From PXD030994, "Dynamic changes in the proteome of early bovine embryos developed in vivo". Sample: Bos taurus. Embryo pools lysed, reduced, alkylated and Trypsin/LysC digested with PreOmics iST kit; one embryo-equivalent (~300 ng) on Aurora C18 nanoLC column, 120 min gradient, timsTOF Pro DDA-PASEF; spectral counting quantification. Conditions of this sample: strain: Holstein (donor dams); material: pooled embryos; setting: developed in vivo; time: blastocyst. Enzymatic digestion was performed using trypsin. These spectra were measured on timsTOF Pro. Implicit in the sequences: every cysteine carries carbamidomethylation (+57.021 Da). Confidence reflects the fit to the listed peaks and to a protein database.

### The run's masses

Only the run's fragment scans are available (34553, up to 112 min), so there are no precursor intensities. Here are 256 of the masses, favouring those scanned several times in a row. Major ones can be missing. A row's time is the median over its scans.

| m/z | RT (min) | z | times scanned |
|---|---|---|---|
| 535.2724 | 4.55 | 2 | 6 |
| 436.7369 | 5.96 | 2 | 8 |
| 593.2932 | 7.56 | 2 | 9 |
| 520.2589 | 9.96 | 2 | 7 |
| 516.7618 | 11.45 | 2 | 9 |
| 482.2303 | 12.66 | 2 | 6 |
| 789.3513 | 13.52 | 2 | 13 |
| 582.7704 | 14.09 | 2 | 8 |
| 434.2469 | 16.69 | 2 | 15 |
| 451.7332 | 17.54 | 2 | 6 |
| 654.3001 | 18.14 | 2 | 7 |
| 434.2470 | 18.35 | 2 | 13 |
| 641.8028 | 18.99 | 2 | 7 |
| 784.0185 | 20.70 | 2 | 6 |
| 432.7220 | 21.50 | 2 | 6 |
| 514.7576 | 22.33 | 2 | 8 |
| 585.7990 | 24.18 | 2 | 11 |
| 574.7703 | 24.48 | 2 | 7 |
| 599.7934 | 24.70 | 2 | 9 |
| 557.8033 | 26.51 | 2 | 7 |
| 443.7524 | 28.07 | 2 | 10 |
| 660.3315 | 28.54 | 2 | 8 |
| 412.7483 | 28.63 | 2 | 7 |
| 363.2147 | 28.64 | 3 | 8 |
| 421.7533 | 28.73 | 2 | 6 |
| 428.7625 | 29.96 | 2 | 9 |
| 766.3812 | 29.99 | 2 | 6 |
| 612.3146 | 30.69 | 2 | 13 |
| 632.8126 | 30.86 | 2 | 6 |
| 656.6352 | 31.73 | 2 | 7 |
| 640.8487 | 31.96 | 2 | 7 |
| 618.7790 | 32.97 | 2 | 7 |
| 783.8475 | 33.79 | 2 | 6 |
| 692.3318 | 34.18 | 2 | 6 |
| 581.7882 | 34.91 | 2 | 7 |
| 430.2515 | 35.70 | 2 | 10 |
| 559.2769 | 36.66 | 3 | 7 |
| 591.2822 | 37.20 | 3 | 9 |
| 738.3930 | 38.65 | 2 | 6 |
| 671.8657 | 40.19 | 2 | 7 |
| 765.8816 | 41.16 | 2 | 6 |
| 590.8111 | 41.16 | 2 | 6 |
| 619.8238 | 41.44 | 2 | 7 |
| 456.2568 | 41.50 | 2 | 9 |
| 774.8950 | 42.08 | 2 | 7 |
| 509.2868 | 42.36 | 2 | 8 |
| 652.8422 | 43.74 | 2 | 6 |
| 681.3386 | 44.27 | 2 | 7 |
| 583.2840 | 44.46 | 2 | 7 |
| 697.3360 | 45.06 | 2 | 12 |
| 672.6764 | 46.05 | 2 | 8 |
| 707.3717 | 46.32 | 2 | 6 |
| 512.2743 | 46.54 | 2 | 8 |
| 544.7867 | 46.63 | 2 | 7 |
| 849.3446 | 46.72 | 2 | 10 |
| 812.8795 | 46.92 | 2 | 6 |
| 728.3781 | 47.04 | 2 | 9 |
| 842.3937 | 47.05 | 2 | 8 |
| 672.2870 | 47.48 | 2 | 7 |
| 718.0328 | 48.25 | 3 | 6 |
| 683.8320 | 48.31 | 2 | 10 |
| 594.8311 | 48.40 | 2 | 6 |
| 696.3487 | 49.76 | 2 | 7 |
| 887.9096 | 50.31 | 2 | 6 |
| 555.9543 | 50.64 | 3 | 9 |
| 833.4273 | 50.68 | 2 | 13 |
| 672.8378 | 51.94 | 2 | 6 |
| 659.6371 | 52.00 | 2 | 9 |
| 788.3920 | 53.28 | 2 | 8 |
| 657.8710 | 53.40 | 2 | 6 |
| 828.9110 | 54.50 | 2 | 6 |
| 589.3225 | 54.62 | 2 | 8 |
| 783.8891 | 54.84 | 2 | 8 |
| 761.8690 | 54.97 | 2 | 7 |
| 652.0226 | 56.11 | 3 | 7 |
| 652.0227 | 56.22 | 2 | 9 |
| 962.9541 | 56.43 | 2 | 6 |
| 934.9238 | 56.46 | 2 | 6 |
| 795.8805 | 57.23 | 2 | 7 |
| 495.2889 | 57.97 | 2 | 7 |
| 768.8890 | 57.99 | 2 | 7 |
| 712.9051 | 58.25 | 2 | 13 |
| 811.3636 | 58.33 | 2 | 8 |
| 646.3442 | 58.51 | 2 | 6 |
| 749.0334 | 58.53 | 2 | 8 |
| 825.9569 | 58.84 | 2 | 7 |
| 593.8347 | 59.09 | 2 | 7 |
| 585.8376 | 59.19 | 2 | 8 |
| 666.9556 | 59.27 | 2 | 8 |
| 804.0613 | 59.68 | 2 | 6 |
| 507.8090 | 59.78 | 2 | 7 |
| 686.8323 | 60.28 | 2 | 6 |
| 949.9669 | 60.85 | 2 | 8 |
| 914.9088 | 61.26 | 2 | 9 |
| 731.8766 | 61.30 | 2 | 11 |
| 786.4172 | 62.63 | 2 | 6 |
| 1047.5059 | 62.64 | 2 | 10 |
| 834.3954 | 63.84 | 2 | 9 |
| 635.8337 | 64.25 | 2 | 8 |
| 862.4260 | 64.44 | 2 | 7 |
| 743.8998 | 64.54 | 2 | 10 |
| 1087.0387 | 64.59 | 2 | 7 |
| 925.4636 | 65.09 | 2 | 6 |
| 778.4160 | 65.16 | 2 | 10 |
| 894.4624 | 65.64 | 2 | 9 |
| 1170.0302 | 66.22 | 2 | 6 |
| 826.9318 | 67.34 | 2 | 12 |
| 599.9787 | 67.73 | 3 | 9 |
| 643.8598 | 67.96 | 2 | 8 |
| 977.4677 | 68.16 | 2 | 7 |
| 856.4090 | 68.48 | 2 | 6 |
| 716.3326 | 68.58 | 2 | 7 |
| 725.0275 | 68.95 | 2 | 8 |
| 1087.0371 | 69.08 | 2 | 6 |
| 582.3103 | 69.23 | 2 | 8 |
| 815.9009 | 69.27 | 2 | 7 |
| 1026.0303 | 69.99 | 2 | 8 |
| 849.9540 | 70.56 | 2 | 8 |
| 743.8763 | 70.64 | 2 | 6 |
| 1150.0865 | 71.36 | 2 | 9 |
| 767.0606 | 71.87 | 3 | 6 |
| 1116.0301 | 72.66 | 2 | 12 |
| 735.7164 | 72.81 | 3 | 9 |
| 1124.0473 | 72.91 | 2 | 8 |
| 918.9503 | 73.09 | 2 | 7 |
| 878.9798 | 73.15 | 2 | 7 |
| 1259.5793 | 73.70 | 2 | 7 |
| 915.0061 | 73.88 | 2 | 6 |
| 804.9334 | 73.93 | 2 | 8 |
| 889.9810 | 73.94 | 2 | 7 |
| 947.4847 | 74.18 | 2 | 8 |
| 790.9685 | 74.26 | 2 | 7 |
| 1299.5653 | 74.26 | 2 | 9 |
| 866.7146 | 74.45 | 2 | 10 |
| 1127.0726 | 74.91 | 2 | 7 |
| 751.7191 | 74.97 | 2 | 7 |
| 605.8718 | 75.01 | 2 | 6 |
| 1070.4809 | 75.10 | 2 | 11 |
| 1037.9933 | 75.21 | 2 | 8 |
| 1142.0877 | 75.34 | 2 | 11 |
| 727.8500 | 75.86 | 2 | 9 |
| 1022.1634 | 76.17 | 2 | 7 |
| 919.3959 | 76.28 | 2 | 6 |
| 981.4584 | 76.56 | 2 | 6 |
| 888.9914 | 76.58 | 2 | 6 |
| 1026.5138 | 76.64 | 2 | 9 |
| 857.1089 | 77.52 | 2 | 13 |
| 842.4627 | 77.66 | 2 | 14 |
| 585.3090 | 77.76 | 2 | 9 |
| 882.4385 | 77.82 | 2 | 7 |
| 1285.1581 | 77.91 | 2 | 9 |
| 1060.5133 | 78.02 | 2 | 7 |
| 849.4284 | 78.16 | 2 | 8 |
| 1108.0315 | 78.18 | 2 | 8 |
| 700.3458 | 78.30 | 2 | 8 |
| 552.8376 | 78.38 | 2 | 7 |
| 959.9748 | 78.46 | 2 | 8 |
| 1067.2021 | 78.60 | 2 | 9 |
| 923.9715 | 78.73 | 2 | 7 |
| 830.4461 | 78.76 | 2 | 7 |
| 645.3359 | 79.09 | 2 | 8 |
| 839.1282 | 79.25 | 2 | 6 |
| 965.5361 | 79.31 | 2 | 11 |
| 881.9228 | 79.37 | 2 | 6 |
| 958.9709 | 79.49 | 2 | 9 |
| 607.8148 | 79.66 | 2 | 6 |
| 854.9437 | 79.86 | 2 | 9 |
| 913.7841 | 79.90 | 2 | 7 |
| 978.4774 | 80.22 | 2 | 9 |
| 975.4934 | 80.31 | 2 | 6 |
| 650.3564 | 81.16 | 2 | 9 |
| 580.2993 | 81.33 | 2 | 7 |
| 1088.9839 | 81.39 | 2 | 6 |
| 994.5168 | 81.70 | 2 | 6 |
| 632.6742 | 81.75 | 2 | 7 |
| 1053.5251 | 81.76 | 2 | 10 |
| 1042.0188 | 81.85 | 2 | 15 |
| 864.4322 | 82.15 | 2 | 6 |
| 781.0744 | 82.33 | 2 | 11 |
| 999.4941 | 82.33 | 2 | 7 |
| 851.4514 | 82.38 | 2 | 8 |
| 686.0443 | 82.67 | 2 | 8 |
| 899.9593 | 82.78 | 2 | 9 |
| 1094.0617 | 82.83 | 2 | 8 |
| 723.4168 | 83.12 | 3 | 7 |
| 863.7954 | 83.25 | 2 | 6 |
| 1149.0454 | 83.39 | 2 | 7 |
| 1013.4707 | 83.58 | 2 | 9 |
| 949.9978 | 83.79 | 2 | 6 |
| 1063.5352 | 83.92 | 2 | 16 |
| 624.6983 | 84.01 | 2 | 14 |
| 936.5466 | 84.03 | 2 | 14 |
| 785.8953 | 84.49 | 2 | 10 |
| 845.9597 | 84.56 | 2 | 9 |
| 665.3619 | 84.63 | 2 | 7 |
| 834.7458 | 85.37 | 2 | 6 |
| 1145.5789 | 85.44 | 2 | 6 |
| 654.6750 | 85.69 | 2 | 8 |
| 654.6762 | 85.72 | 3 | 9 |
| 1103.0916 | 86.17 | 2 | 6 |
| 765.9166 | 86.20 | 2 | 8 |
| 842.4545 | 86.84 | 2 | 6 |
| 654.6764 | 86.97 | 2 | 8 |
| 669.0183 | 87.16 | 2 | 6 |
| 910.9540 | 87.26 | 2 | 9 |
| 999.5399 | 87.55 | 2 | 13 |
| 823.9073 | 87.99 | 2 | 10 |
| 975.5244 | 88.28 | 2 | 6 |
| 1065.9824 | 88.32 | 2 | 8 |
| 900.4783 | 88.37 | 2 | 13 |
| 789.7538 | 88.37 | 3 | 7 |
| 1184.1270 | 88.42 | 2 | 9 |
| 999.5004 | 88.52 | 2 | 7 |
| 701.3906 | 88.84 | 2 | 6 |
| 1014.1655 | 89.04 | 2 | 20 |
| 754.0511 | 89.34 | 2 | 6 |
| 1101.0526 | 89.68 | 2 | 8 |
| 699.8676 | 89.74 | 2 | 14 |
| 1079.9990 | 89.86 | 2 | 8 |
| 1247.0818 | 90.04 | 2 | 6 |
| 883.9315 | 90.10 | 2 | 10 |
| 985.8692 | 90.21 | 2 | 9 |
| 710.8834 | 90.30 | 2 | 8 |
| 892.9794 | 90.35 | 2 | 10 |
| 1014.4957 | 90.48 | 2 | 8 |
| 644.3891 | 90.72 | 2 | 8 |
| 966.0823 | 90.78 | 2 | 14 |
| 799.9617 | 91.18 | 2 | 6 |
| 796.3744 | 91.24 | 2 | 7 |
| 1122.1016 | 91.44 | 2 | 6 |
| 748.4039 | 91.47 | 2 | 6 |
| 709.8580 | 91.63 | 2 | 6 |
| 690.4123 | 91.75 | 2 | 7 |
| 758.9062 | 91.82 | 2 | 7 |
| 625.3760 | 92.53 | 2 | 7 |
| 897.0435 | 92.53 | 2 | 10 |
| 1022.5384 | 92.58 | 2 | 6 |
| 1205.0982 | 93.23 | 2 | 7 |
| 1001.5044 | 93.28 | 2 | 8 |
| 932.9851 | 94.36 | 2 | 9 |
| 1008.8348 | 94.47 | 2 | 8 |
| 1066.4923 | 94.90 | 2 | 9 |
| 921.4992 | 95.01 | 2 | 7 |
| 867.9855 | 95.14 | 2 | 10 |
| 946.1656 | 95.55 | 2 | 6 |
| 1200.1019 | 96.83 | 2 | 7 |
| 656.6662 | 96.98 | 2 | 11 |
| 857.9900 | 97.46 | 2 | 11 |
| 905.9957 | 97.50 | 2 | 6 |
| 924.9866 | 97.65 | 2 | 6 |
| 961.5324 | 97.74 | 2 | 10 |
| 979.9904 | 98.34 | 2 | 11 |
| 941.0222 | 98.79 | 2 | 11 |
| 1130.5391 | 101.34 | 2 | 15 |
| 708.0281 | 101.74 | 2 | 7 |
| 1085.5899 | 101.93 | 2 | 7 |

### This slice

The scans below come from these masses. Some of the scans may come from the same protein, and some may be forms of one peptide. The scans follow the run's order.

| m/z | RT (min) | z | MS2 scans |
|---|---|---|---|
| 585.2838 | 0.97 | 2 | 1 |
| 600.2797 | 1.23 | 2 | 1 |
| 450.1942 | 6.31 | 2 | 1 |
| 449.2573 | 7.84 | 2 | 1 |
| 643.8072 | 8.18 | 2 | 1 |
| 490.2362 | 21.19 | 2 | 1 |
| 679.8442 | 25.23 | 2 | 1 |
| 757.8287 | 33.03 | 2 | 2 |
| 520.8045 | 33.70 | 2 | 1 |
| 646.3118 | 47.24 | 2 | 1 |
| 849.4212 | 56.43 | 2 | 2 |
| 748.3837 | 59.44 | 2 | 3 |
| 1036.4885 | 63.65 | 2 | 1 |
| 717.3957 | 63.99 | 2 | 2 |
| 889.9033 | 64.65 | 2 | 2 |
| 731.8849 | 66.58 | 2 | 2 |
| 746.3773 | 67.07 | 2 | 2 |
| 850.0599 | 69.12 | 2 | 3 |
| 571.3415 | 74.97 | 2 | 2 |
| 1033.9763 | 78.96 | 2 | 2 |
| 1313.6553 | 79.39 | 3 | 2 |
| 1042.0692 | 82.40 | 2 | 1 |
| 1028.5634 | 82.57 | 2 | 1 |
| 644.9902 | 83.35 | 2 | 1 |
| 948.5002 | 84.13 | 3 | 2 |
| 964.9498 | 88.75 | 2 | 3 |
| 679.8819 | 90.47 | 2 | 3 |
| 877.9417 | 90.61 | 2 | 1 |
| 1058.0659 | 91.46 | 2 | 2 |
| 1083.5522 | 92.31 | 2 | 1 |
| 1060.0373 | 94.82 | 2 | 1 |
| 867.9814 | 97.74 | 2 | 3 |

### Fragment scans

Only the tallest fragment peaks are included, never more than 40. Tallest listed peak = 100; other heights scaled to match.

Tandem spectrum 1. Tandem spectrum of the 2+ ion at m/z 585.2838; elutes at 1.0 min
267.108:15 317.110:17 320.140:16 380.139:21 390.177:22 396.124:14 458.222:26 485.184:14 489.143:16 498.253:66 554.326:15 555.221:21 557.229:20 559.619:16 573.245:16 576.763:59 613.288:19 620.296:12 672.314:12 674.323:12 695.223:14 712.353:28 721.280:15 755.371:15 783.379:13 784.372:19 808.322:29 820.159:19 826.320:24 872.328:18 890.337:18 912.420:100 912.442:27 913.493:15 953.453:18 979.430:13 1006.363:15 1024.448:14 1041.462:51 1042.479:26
Annotation: 498.253 y4, 613.288 y5 +D, 712.353 y6 +V, 783.379 y7 +A, 912.420 y8 +E, 1041.462 y9 +E, 458.222 b4, 672.314 b6 +VD, 1024.448 y9-NH3, 576.763 precursor-NH3++, 380.139 int. DTY
Matches:
  KEEAVDTYSK (0.99)

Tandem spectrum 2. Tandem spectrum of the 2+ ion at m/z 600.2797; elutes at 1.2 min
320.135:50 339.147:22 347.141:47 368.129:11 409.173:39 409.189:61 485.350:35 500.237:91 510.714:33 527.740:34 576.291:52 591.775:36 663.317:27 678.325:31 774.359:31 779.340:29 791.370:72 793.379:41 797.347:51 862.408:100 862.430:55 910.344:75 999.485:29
Annotation: 576.291 y5, 663.317 y6 +S, 791.370 y7 +Q, 862.430 y8 +A, 999.485 y9 +H, 500.237 y9++, 409.189 b4, 774.359 y7-NH3, 320.135 b3-H2O, 591.775 precursor-NH3++
Matches:
  EAHAQSVGMNR (0.99)

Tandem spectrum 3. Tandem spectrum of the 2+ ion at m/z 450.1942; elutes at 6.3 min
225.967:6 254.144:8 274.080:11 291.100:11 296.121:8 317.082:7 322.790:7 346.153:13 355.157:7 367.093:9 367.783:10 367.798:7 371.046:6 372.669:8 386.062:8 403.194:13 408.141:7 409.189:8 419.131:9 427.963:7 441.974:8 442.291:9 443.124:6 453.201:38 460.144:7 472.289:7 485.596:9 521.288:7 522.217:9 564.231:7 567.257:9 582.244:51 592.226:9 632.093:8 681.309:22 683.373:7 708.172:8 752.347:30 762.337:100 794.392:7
Annotation: 453.201 y3 +YDR, 582.244 y4 +E, 681.309 y5 +V, 752.347 y6 +A, 564.231 y4-H2O, 408.141 int. EYD
Matches:
  M[+15.9949]AVEYDR (0.95)

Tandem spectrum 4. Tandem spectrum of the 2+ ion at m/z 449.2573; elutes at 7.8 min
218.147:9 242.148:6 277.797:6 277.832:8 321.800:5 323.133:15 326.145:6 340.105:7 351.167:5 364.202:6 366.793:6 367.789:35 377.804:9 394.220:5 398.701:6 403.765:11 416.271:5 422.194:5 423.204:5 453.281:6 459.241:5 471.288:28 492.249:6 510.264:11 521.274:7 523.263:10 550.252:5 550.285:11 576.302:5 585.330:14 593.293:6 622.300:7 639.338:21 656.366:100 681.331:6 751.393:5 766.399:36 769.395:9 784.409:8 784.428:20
Annotation: 218.147 y2 +AK, 471.288 y5 +GPV, 585.330 y6 +N, 656.366 y7 +A, 784.428 y8 +Q, 242.148 b2 +LQ, 639.338 y7-NH3
Matches:
  LQANGPVAK (0.99)

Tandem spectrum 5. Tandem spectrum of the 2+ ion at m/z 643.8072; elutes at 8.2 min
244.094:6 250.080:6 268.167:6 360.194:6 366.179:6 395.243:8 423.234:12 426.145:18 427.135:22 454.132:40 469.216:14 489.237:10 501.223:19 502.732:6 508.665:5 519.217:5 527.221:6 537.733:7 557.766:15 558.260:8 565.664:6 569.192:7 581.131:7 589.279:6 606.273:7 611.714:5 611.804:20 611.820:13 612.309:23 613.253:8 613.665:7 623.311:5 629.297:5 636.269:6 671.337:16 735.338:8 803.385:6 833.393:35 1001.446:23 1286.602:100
Annotation: 360.194 y3 +QGR, 489.237 y4 +E, 636.269 y5 +M[+15.9949], 735.338 y6 +V, 1001.446 y8 +HE, 501.223 y8++, 557.766 y9++ +I, 423.234 b4, 671.337 y6-CH4SO, 268.167 b3-H2O, 611.804 precursor-CH4SO++, 1286.602 precursor, 612.309 precursor-CH4SO++ isotope
Matches:
  TAIHEVM[+15.9949]EQGR (0.99)

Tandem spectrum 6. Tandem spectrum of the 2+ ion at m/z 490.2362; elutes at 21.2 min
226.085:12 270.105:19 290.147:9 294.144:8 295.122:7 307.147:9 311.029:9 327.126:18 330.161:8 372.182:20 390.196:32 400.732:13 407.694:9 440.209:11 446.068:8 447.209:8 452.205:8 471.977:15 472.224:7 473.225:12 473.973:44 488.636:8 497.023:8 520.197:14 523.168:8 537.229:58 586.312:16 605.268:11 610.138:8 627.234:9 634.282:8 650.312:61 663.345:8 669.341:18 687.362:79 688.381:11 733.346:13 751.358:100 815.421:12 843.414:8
Annotation: 390.196 y3 +QDK, 537.229 y4 +M[+15.9949], 650.312 y5 +L, 751.358 y6 +T, 330.161 b3 +DLT, 372.182 y3-H2O, 520.197 y4-NH3, 586.312 y5-CH4SO, 687.362 y6-CH4SO, 733.346 y6-H2O
Matches:
  DLTLM[+15.9949]QDK (0.99)

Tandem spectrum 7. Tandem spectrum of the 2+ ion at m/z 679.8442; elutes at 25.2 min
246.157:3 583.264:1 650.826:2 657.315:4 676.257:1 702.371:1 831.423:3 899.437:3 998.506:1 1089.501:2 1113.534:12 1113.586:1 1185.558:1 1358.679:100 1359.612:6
Annotation: 246.157 y2 +AR, 702.371 y6, 831.423 y7 +E, 1089.501 y9 +EE, 657.315 b5, 899.437 b7 +IE, 998.506 b8 +V, 1113.534 b9 +D, 1358.679 precursor
Matches:
  IREEEIEVDAR (0.99)

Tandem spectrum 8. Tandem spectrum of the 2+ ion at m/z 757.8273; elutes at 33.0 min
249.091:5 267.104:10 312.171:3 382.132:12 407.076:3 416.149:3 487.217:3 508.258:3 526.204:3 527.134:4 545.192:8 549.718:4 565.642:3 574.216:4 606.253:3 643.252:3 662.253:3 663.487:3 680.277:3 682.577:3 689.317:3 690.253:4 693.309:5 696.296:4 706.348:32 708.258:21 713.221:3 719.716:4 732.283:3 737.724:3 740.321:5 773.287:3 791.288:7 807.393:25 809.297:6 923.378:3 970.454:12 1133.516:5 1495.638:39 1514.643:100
Annotation: 508.258 y4, 706.348 y6 +PT, 807.393 y7 +T, 970.454 y8 +Y, 1133.516 y9 +Y, 693.309 y11++ +HD, 267.104 b2 +EH, 382.132 b3 +D, 545.192 b4 +Y, 708.258 b5 +Y, 809.297 b6 +T, 689.317 y6-NH3, 690.253 b5-H2O, 791.288 b6-H2O, 1514.643 precursor, 416.149 int. HDY
Matches:
  EHDYYTPTGEFR (0.99)

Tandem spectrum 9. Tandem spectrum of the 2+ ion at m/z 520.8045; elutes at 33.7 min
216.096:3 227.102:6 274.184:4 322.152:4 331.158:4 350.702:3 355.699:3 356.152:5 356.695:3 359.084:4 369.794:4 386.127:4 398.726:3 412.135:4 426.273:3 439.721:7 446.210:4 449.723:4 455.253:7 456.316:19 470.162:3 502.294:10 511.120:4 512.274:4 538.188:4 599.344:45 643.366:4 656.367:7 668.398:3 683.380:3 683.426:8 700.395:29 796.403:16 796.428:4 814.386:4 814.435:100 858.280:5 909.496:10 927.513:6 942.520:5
Annotation: 274.184 y2 +VR, 502.294 y4 +EV, 599.344 y5 +P, 700.395 y6 +T, 350.702 y6++, 814.435 y7 +N, 927.513 y8 +I, 796.428 y7-H2O, 909.496 y8-H2O, 455.253 y8-H2O++, 216.096 int. NT, 227.102 int. PE
Matches:
  IINTPEVVR (0.99)

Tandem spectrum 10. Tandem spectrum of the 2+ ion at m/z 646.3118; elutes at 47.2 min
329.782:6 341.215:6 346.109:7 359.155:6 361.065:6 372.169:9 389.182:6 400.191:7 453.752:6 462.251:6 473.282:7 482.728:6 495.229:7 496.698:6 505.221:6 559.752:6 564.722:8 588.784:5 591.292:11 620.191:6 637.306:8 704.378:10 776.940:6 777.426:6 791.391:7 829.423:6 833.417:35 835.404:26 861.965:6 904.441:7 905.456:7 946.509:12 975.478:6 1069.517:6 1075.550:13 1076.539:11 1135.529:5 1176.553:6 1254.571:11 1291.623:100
Annotation: 462.251 y4, 591.292 y5 +E, 704.378 y6 +L, 833.417 y7 +E, 946.509 y8 +L, 1075.550 y9 +E, 637.306 precursor-H2O++, 1291.623 precursor
Matches:
  DTELELESEVK (0.99)

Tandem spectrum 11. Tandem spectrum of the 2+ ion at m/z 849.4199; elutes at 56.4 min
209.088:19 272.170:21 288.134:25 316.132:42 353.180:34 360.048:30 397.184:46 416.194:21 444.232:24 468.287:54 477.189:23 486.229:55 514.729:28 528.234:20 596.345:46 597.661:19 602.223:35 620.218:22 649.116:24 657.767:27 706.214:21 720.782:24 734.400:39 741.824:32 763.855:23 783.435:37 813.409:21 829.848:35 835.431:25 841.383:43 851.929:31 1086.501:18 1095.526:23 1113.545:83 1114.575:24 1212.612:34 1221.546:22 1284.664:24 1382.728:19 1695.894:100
Annotation: 272.170 y2 +PR, 468.287 y4 +PV, 596.345 y5 +Q, 1113.545 y10, 1212.612 y11 +V, 1382.728 y13 +VA, 316.132 b2 +EW, 486.229 b4 +VA, 1095.526 y10-H2O, 397.184 b3-H2O, 288.134 a2
Matches:
  EWVAVESDSVQPVPR (0.90)

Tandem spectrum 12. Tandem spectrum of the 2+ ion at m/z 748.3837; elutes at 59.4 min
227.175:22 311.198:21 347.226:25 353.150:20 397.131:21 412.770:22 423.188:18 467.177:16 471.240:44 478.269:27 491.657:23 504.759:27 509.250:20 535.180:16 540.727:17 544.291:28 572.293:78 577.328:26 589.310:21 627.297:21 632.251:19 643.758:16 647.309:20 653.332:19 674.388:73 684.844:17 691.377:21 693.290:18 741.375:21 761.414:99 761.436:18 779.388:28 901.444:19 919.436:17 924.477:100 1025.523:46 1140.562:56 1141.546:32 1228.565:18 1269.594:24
Annotation: 347.226 y3 +VTK, 478.269 y4 +M, 577.328 y5 +V, 674.388 y6 +P, 761.414 y7 +S, 924.477 y8 +Y, 1025.523 y9 +T, 1140.562 y10 +D, 1269.594 y11 +E, 227.175 b2 +LL, 471.240 b4 +ED, 572.293 b5 +T, 919.436 b8 +YSP, 504.759 y9-NH3++, 901.444 b8-H2O, 544.291 a5, 467.177 int. DTYS
Matches:
  LLEDTYSPVMVTK (0.99)

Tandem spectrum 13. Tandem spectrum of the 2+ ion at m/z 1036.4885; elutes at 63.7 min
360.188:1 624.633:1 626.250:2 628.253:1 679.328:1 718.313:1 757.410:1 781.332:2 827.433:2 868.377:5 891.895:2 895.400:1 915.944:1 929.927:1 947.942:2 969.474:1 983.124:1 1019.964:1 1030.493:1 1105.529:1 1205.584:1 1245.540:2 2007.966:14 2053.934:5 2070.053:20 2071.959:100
Annotation: 868.377 y7, 1245.540 y10 +DYV, 827.433 b8, 1105.529 b10 +DY, 718.313 y12-H2O++
Matches:
  LLGFSTHADYVLEM[+15.9949]NM[+15.9949]AK (0.60)

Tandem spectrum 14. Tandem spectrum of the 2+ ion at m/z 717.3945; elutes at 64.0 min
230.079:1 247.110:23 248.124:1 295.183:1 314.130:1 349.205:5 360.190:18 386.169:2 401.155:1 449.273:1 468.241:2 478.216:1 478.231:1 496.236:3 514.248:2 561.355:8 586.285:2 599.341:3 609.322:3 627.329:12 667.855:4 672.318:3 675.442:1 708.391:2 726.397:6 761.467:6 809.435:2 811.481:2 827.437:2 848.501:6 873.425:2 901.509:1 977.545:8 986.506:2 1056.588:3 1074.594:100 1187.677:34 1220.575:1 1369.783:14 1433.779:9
Annotation: 349.205 y3 +TTK, 561.355 y5 +LV, 761.467 y7 +SL, 848.501 y8 +S, 977.545 y9 +E, 1074.594 y10 +P, 1187.677 y11 +L, 667.855 y12++ +M[+15.9949], 247.110 b2 +VM[+15.9949], 360.190 b3 +L, 586.285 b5 +PE, 873.425 b8 +SSL, 986.506 b9 +L, 1056.588 y10-H2O, 609.322 b6-CH4SO, 809.435 b8-CH4SO, 708.391 precursor-H2O++, 1433.779 precursor, 314.130 int. PES, 514.248 int. PESSL, 627.329 int. PESSLL
Matches:
  VM[+15.9949]LPESSLLVTTK (0.99)

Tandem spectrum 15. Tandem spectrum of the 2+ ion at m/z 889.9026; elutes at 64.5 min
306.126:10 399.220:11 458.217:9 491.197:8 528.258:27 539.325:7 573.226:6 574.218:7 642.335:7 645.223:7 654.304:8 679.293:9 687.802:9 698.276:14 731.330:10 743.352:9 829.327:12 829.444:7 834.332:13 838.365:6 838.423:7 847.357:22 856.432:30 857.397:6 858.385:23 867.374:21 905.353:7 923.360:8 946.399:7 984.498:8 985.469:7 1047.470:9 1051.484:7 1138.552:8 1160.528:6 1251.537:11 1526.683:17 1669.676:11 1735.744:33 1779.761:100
Annotation: 306.126 y3 +TDA, 923.360 y8, 1251.537 y11 +SQL, 399.220 b4, 528.258 b5 +E, 743.352 b7 +SQ, 856.432 b8 +L, 984.498 b9 +Q, 905.353 y8-H2O, 838.423 b8-H2O, 458.217 int. LESQ
Matches:
  DVALESQLQNM[+15.9949]EVTDA (0.90)

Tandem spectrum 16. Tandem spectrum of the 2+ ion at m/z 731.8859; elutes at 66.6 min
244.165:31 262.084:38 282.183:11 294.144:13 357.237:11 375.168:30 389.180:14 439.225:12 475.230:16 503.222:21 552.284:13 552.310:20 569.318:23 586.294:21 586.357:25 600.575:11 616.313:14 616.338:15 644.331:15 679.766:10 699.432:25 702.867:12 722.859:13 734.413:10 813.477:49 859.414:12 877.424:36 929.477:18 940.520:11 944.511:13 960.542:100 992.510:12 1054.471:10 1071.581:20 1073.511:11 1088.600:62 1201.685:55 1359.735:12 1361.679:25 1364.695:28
Annotation: 244.165 y2 +PK, 586.357 y5 +QTL, 699.432 y6 +L, 813.477 y7 +N, 960.542 y8 +F, 1088.600 y9 +Q, 1201.685 y10 +L, 262.084 b2 +NM[+15.9949], 375.168 b3 +L, 503.222 b4 +Q, 877.424 b7 +FNL, 569.318 y5-NH3, 1071.581 y9-NH3, 439.225 b4-CH4SO, 586.294 b5-CH4SO, 859.414 b7-H2O, 475.230 a4, 389.180 int. M[+15.9949]LQ
Matches:
  NM[+15.9949]LQFNLQTLPK (0.99)

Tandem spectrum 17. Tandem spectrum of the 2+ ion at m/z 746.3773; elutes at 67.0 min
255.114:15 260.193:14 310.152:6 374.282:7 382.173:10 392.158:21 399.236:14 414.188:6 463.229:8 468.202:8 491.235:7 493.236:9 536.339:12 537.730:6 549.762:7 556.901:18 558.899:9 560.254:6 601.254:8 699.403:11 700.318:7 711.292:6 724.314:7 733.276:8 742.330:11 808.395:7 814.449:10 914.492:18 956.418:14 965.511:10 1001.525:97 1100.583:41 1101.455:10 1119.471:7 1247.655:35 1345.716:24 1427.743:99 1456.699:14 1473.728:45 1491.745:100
Annotation: 260.193 y2 +LK, 536.339 y4 +YI, 699.403 y5 +Y, 914.492 y7 +TN, 1001.525 y8 +S, 1100.583 y9 +V, 1247.655 y10 +F, 392.158 b3 +M[+15.9949]PF, 491.235 b4 +V, 956.418 b8, 1119.471 b9 +Y, 560.254 b5-H2O, 1101.455 b9-H2O, 1491.745 precursor
Matches:
  M[+15.9949]PFVSTNYYILK (0.99)

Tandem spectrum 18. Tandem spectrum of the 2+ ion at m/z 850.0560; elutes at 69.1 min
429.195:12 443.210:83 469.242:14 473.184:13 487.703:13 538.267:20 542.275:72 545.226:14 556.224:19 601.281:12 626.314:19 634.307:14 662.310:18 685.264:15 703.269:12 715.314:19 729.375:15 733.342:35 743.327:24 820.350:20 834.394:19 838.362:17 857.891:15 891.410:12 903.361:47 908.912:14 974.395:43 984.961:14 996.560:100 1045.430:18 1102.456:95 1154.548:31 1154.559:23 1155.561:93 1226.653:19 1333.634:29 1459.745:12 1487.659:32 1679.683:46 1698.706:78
Annotation: nothing assigned
Matches: unidentified

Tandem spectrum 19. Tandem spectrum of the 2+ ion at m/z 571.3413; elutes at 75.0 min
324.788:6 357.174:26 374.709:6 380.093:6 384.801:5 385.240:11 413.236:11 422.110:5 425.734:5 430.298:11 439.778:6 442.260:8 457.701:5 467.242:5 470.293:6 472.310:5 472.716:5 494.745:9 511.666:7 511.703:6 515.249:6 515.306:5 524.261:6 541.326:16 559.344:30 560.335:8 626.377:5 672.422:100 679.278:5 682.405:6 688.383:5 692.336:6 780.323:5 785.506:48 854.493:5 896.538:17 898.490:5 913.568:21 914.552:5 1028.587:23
Annotation: 430.298 y4, 559.344 y5 +E, 672.422 y6 +L, 785.506 y7 +I, 913.568 y8 +Q, 1028.587 y9 +D, 357.174 b3 +LDQ, 541.326 y5-H2O, 896.538 y8-NH3, 413.236 int. ILEG
Matches:
  LDQILEGILK (0.99)

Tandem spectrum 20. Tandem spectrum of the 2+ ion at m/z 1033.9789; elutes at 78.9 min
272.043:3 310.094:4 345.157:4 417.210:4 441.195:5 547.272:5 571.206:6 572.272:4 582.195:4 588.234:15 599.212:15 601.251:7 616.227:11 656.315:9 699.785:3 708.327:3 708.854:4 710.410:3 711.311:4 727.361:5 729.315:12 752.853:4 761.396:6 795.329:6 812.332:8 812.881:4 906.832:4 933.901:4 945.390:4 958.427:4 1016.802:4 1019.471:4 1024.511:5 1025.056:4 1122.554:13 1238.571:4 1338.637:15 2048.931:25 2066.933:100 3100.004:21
Annotation: 547.272 y5, 761.396 y7 +LT, 1122.554 y10 +PYT, 1338.637 y12 +TD, 616.227 b5, 729.315 b6 +L, 945.390 b8 +TD, 599.212 b5-NH3, 711.311 b6-H2O, 588.234 a5, 2066.933 precursor
Matches:
  QEDGWLTDPYTLTEVDGK (0.90)

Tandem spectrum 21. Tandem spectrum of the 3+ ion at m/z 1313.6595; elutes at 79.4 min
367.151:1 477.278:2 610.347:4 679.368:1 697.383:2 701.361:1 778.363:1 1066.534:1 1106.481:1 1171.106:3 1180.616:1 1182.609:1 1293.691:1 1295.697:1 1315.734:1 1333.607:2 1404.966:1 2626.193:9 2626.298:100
Annotation: 701.361 y6, 1106.481 y10, 1333.607 y13 +GAV, 2626.298 y26
Matches:
  RVGLMCDGAPVRAQSPILSPEGTVIGAVTSGCPSPCLK picked at isotope +1 (0.60)

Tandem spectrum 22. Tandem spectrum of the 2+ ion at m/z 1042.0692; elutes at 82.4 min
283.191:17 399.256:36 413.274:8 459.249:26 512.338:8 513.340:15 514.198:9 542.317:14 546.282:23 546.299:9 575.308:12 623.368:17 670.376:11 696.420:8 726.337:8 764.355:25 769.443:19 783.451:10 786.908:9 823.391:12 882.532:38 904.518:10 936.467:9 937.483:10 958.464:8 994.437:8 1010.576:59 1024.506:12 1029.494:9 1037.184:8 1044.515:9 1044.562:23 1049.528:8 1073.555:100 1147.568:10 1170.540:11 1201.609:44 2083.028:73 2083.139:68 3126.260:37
Annotation: 459.249 y5, 546.282 y6 +S, 764.355 y8 +M[+15.9949]A, 1073.555 y11 +PLV, 1201.609 y12 +Q, 399.256 b4, 512.338 b5 +L, 769.443 b7 +EQ, 882.532 b8 +L, 1010.576 b9 +Q, 623.368 b6-H2O, 413.274 int. SLVL
Matches:
  VSLVLEQLQPLVM[+15.9949]ASPGSAK (0.90)

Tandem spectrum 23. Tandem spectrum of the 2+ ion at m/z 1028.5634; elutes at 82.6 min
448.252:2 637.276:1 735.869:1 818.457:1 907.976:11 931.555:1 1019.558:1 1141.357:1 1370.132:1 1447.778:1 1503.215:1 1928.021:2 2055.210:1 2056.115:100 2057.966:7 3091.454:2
Annotation: 448.252 y4, 931.555 y9, 907.976 y18++, 1928.021 y19 +L, 1019.558 precursor-H2O++
Matches:
  KLPGDVTEGEVISLGLPFGK (0.60)

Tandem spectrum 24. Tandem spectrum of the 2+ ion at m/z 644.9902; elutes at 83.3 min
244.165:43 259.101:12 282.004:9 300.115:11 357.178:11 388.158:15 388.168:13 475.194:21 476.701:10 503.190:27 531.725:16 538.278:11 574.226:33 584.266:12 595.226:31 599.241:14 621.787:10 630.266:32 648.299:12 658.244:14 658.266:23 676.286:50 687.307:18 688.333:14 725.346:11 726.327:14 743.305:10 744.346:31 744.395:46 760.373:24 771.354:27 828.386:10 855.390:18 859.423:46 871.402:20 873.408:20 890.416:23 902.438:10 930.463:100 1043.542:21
Annotation: nothing assigned
Matches: unidentified

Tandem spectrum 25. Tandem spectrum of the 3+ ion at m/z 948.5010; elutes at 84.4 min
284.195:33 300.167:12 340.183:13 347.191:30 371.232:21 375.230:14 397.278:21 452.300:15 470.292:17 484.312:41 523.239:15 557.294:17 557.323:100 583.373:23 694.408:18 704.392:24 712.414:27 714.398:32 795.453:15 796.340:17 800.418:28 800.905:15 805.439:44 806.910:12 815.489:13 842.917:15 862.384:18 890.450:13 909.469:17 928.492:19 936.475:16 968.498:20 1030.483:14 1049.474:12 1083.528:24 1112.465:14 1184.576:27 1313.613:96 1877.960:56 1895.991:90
Annotation: nothing assigned
Matches: unassigned

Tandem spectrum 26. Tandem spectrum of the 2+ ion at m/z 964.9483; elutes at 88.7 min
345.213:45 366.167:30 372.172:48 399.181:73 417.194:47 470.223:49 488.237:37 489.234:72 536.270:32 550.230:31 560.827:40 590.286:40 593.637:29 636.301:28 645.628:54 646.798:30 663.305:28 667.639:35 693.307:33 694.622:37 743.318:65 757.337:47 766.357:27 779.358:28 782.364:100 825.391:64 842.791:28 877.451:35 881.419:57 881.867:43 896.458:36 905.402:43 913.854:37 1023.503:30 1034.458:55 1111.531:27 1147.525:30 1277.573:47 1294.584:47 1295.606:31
Annotation: 550.230 y4, 663.305 y5 +L, 905.402 y7 +NQ, 1034.458 y8 +E, 1147.525 y9 +I, 1294.584 y10 +F, 417.194 b4, 488.237 b5 +A, 782.364 b7 +FF, 1277.573 y10-NH3, 399.181 b4-H2O, 470.223 b5-H2O, 877.451 b8-H2O
Matches:
  DTSLAFFIENQLQDCK (0.99)

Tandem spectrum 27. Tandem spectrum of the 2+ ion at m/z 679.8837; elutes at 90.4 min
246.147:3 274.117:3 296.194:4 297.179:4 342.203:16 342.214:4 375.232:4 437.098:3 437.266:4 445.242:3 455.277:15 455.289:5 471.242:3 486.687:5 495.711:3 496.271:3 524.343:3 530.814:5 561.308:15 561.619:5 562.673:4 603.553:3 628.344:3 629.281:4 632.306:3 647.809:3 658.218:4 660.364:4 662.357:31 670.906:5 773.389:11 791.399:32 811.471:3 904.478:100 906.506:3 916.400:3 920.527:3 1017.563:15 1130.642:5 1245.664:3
Annotation: 375.232 y3 +ISR, 561.308 y4 +W, 662.357 y5 +T, 791.399 y6 +E, 904.478 y7 +L, 1017.563 y8 +L, 1130.642 y9 +L, 1245.664 y10 +D, 342.203 b3 +LDL, 455.289 b4 +L, 773.389 y6-H2O, 437.266 b4-H2O
Matches:
  LDLLLETWISR (0.99)

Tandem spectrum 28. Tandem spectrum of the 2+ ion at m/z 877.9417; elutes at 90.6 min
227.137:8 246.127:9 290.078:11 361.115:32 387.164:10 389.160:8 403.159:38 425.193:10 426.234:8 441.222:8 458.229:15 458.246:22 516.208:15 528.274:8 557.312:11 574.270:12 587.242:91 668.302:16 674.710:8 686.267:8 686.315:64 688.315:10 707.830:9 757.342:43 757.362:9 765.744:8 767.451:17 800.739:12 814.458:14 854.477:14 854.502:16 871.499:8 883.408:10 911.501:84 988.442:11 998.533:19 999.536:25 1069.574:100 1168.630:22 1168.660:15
Annotation: 458.246 y3 +WPR, 557.312 y4 +V, 767.451 y6 +PL, 854.477 y7 +S, 911.501 y8 +G, 998.533 y9 +S, 1069.574 y10 +A, 1168.660 y11 +V, 227.137 b2 +[+42.0106]-AL, 387.164 b3 +C, 516.208 b4 +E, 587.242 b5 +A, 686.315 b6 +V, 757.362 b7 +A, 988.442 b10 +SGS, 441.222 y3-NH3, 668.302 b6-H2O, 883.408 b9-H2O, 290.078 int. CE, 361.115 int. CEA, 403.159 int. LCE
Matches:
  [+42.0106]-ALCEAVASGSPLVWPR (0.99)

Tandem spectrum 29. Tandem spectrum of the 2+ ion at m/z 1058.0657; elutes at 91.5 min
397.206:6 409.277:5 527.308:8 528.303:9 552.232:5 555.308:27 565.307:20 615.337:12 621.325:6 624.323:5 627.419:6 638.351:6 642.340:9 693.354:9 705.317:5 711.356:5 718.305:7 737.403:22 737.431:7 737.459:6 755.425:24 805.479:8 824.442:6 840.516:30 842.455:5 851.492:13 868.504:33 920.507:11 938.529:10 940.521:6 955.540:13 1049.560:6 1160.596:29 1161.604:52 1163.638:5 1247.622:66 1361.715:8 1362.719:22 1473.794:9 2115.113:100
Annotation: 565.307 y4, 693.354 y5 +Q, 1160.596 y9, 1247.622 y10 +S, 624.323 y10++, 1473.794 y12 +LL, 737.403 y12++, 555.308 b5, 642.340 b6 +S, 755.425 b7 +L, 868.504 b8 +L, 955.540 b9 +S, 851.492 b8-NH3, 1163.638 b11-H2O, 840.516 a8, 1049.560 precursor-NH3++
Matches:
  NLIDVSLLSPEQLQYLNR (0.90)

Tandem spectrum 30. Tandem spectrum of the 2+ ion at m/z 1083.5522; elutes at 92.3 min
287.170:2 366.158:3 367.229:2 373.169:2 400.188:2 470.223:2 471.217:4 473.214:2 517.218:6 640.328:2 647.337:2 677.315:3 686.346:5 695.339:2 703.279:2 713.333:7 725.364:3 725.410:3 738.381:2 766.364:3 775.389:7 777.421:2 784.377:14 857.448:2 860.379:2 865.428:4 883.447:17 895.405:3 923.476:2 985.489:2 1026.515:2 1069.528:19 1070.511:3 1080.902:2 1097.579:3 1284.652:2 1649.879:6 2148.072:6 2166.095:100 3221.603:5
Annotation: 647.337 y6, 775.389 y8 +GA, 1069.528 y10 +FF, 1649.879 y16, 517.218 b6, 713.333 b8 +PV, 784.377 b9 +A, 883.447 b10 +V, 1097.579 b12 +TI, 695.339 b8-H2O, 766.364 b9-H2O, 865.428 b10-H2O, 2166.095 precursor, 367.229 int. PVAV, 373.169 int. SGLD
Matches:
  GSGLDSPVAVTIFFGANDSALK (0.90)

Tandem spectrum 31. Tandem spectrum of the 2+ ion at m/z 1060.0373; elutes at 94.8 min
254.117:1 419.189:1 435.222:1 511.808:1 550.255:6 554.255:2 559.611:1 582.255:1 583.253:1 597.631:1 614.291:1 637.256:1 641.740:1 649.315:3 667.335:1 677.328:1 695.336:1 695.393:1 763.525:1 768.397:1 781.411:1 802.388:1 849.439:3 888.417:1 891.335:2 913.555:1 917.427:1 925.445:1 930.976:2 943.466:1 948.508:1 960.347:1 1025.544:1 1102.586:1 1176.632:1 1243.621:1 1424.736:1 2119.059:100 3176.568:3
Annotation: 550.255 y4, 649.315 y5 +V, 849.439 y7 +SL, 948.508 y8 +V, 1176.632 y10 +EV, 1424.736 y12 +TF, 419.189 b4, 582.255 b5 +Y, 695.336 b6 +L, 943.466 b8 +TF, 677.328 b6-H2O, 925.445 b8-H2O, 554.255 a5, 2119.059 precursor
Matches:
  YPGTYLTFEVVSLVPYDR (0.90)

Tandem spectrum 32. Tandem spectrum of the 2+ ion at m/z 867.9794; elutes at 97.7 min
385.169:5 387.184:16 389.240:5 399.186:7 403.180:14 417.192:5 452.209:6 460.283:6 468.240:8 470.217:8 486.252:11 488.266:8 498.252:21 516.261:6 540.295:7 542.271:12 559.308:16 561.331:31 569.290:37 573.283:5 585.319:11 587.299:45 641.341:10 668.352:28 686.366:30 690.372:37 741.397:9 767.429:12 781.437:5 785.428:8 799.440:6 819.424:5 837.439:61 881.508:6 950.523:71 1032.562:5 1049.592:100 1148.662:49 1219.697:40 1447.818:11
Annotation: 460.283 y4, 561.331 y5 +T, 690.372 y6 +E, 837.439 y7 +F, 950.523 y8 +L, 1049.592 y9 +V, 1148.662 y10 +V, 1219.697 y11 +A, 403.180 b4, 516.261 b5 +L, 587.299 b6 +A, 686.366 b7 +V, 785.428 b8 +V, 819.424 y7-H2O, 1032.562 y9-NH3, 385.169 b4-H2O, 498.252 b5-H2O, 569.290 b6-H2O, 668.352 b7-H2O, 767.429 b8-H2O, 488.266 a5, 559.308 a6, 387.184 int. SDLA
Matches:
  TVSDLAVVLFETATLR (0.99)

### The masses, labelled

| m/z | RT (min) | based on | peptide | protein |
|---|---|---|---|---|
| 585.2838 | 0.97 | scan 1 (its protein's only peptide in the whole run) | KEEAVDTYSK | STRBP (rests on one peptide) |
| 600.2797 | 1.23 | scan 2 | EAHAQSVGMNR | MCM3 |
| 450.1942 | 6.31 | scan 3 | M[+15.9949]AVEYDR | LFNG |
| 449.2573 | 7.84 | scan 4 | LQANGPVAK | NOLC1 |
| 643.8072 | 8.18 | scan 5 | TAIHEVM[+15.9949]EQGR | MCM3 |
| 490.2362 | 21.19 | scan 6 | DLTLM[+15.9949]QDK | AMT |
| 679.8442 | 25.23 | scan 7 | IREEEIEVDAR | NOLC1 |
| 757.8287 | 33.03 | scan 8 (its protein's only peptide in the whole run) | EHDYYTPTGEFR | STT3A (rests on one peptide) |
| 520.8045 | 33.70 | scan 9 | IINTPEVVR | EHD1 |
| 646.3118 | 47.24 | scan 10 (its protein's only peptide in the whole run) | DTELELESEVK | NBN (rests on one peptide) |
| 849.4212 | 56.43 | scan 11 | EWVAVESDSVQPVPR | CNDP1 |
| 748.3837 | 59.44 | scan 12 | LLEDTYSPVMVTK | XPNPEP2 |
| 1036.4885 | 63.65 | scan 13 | LLGFSTHADYVLEM[+15.9949]NM[+15.9949]AK (uncertain) | THOP1, if the peptide is right |
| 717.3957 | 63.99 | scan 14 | VM[+15.9949]LPESSLLVTTK | NLRP14 |
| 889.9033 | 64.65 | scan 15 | DVALESQLQNM[+15.9949]EVTDA | SARS1 |
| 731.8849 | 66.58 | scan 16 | NM[+15.9949]LQFNLQTLPK | EIF3D |
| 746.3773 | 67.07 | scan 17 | M[+15.9949]PFVSTNYYILK | AMT |
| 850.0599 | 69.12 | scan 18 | unassigned | - |
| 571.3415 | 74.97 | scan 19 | LDQILEGILK | ZNF259 |
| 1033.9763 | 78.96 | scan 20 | QEDGWLTDPYTLTEVDGK | CNDP1 |
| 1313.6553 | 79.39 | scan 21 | RVGLMCDGAPVRAQSPILSPEGTVIGAVTSGCPSPCLK picked at isotope +1 (uncertain) | AMT, if the peptide is right |
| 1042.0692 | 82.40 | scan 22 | VSLVLEQLQPLVM[+15.9949]ASPGSAK | CGN |
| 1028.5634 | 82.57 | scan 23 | KLPGDVTEGEVISLGLPFGK (uncertain) | PTBP1, if the peptide is right |
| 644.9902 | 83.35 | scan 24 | unassigned | - |
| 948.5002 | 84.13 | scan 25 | unassigned | - |
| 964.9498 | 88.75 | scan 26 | DTSLAFFIENQLQDCK | TFRC |
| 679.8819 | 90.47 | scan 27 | LDLLLETWISR | LFNG |
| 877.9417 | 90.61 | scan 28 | [+42.0106]-ALCEAVASGSPLVWPR | IAH1 |
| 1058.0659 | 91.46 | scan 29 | NLIDVSLLSPEQLQYLNR | XPNPEP2 |
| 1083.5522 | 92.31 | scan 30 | GSGLDSPVAVTIFFGANDSALK | IAH1 |
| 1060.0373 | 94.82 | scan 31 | YPGTYLTFEVVSLVPYDR | XPNPEP2 |
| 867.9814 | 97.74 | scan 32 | TVSDLAVVLFETATLR | HSP90B1 |

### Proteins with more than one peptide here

- Scans 2 and 5: 2 peptides of DNA replication licensing factor MCM3 (MCM3, A4FUD9). These scans cover residues 420-430 and 757-767 of its 808 residues.
- Scans 3 and 27: 2 peptides of Beta-1,3-N-acetylglucosaminyltransferase lunatic fringe (LFNG, Q2KJ92). These scans cover residues 131-141 and 182-188 of its 380 residues.
- Scans 4 and 7: 2 peptides of Nucleolar and coiled-body phosphoprotein 1 (NOLC1, A0A3Q1MIW9). These scans cover residues 132-140 and 692-702 of its 763 residues.
- Scans 6 and 17: 2 peptides of Aminomethyltransferase, mitochondrial (AMT, P25285). These scans cover residues 146-153 and 386-397 of its 397 residues. Scan 21 may belong here too.
- Scans 11 and 20: 2 peptides of Carnosine dipeptidase 1 (CNDP1, F1MWP9). These scans cover residues 55-69 and 140-157 of its 510 residues.
- Scans 12, 29 and 31: 3 peptides of Xaa-Pro aminopeptidase 2 (XPNPEP2, E1B735). These scans cover residues 341-353 and 580-615 of its 673 residues.
- Scans 28 and 30: 2 peptides of Isoamyl acetate-hydrolyzing esterase 1 homolog (IAH1, Q3SZ16). These scans cover residues 2-17 and 73-94 of its 249 residues.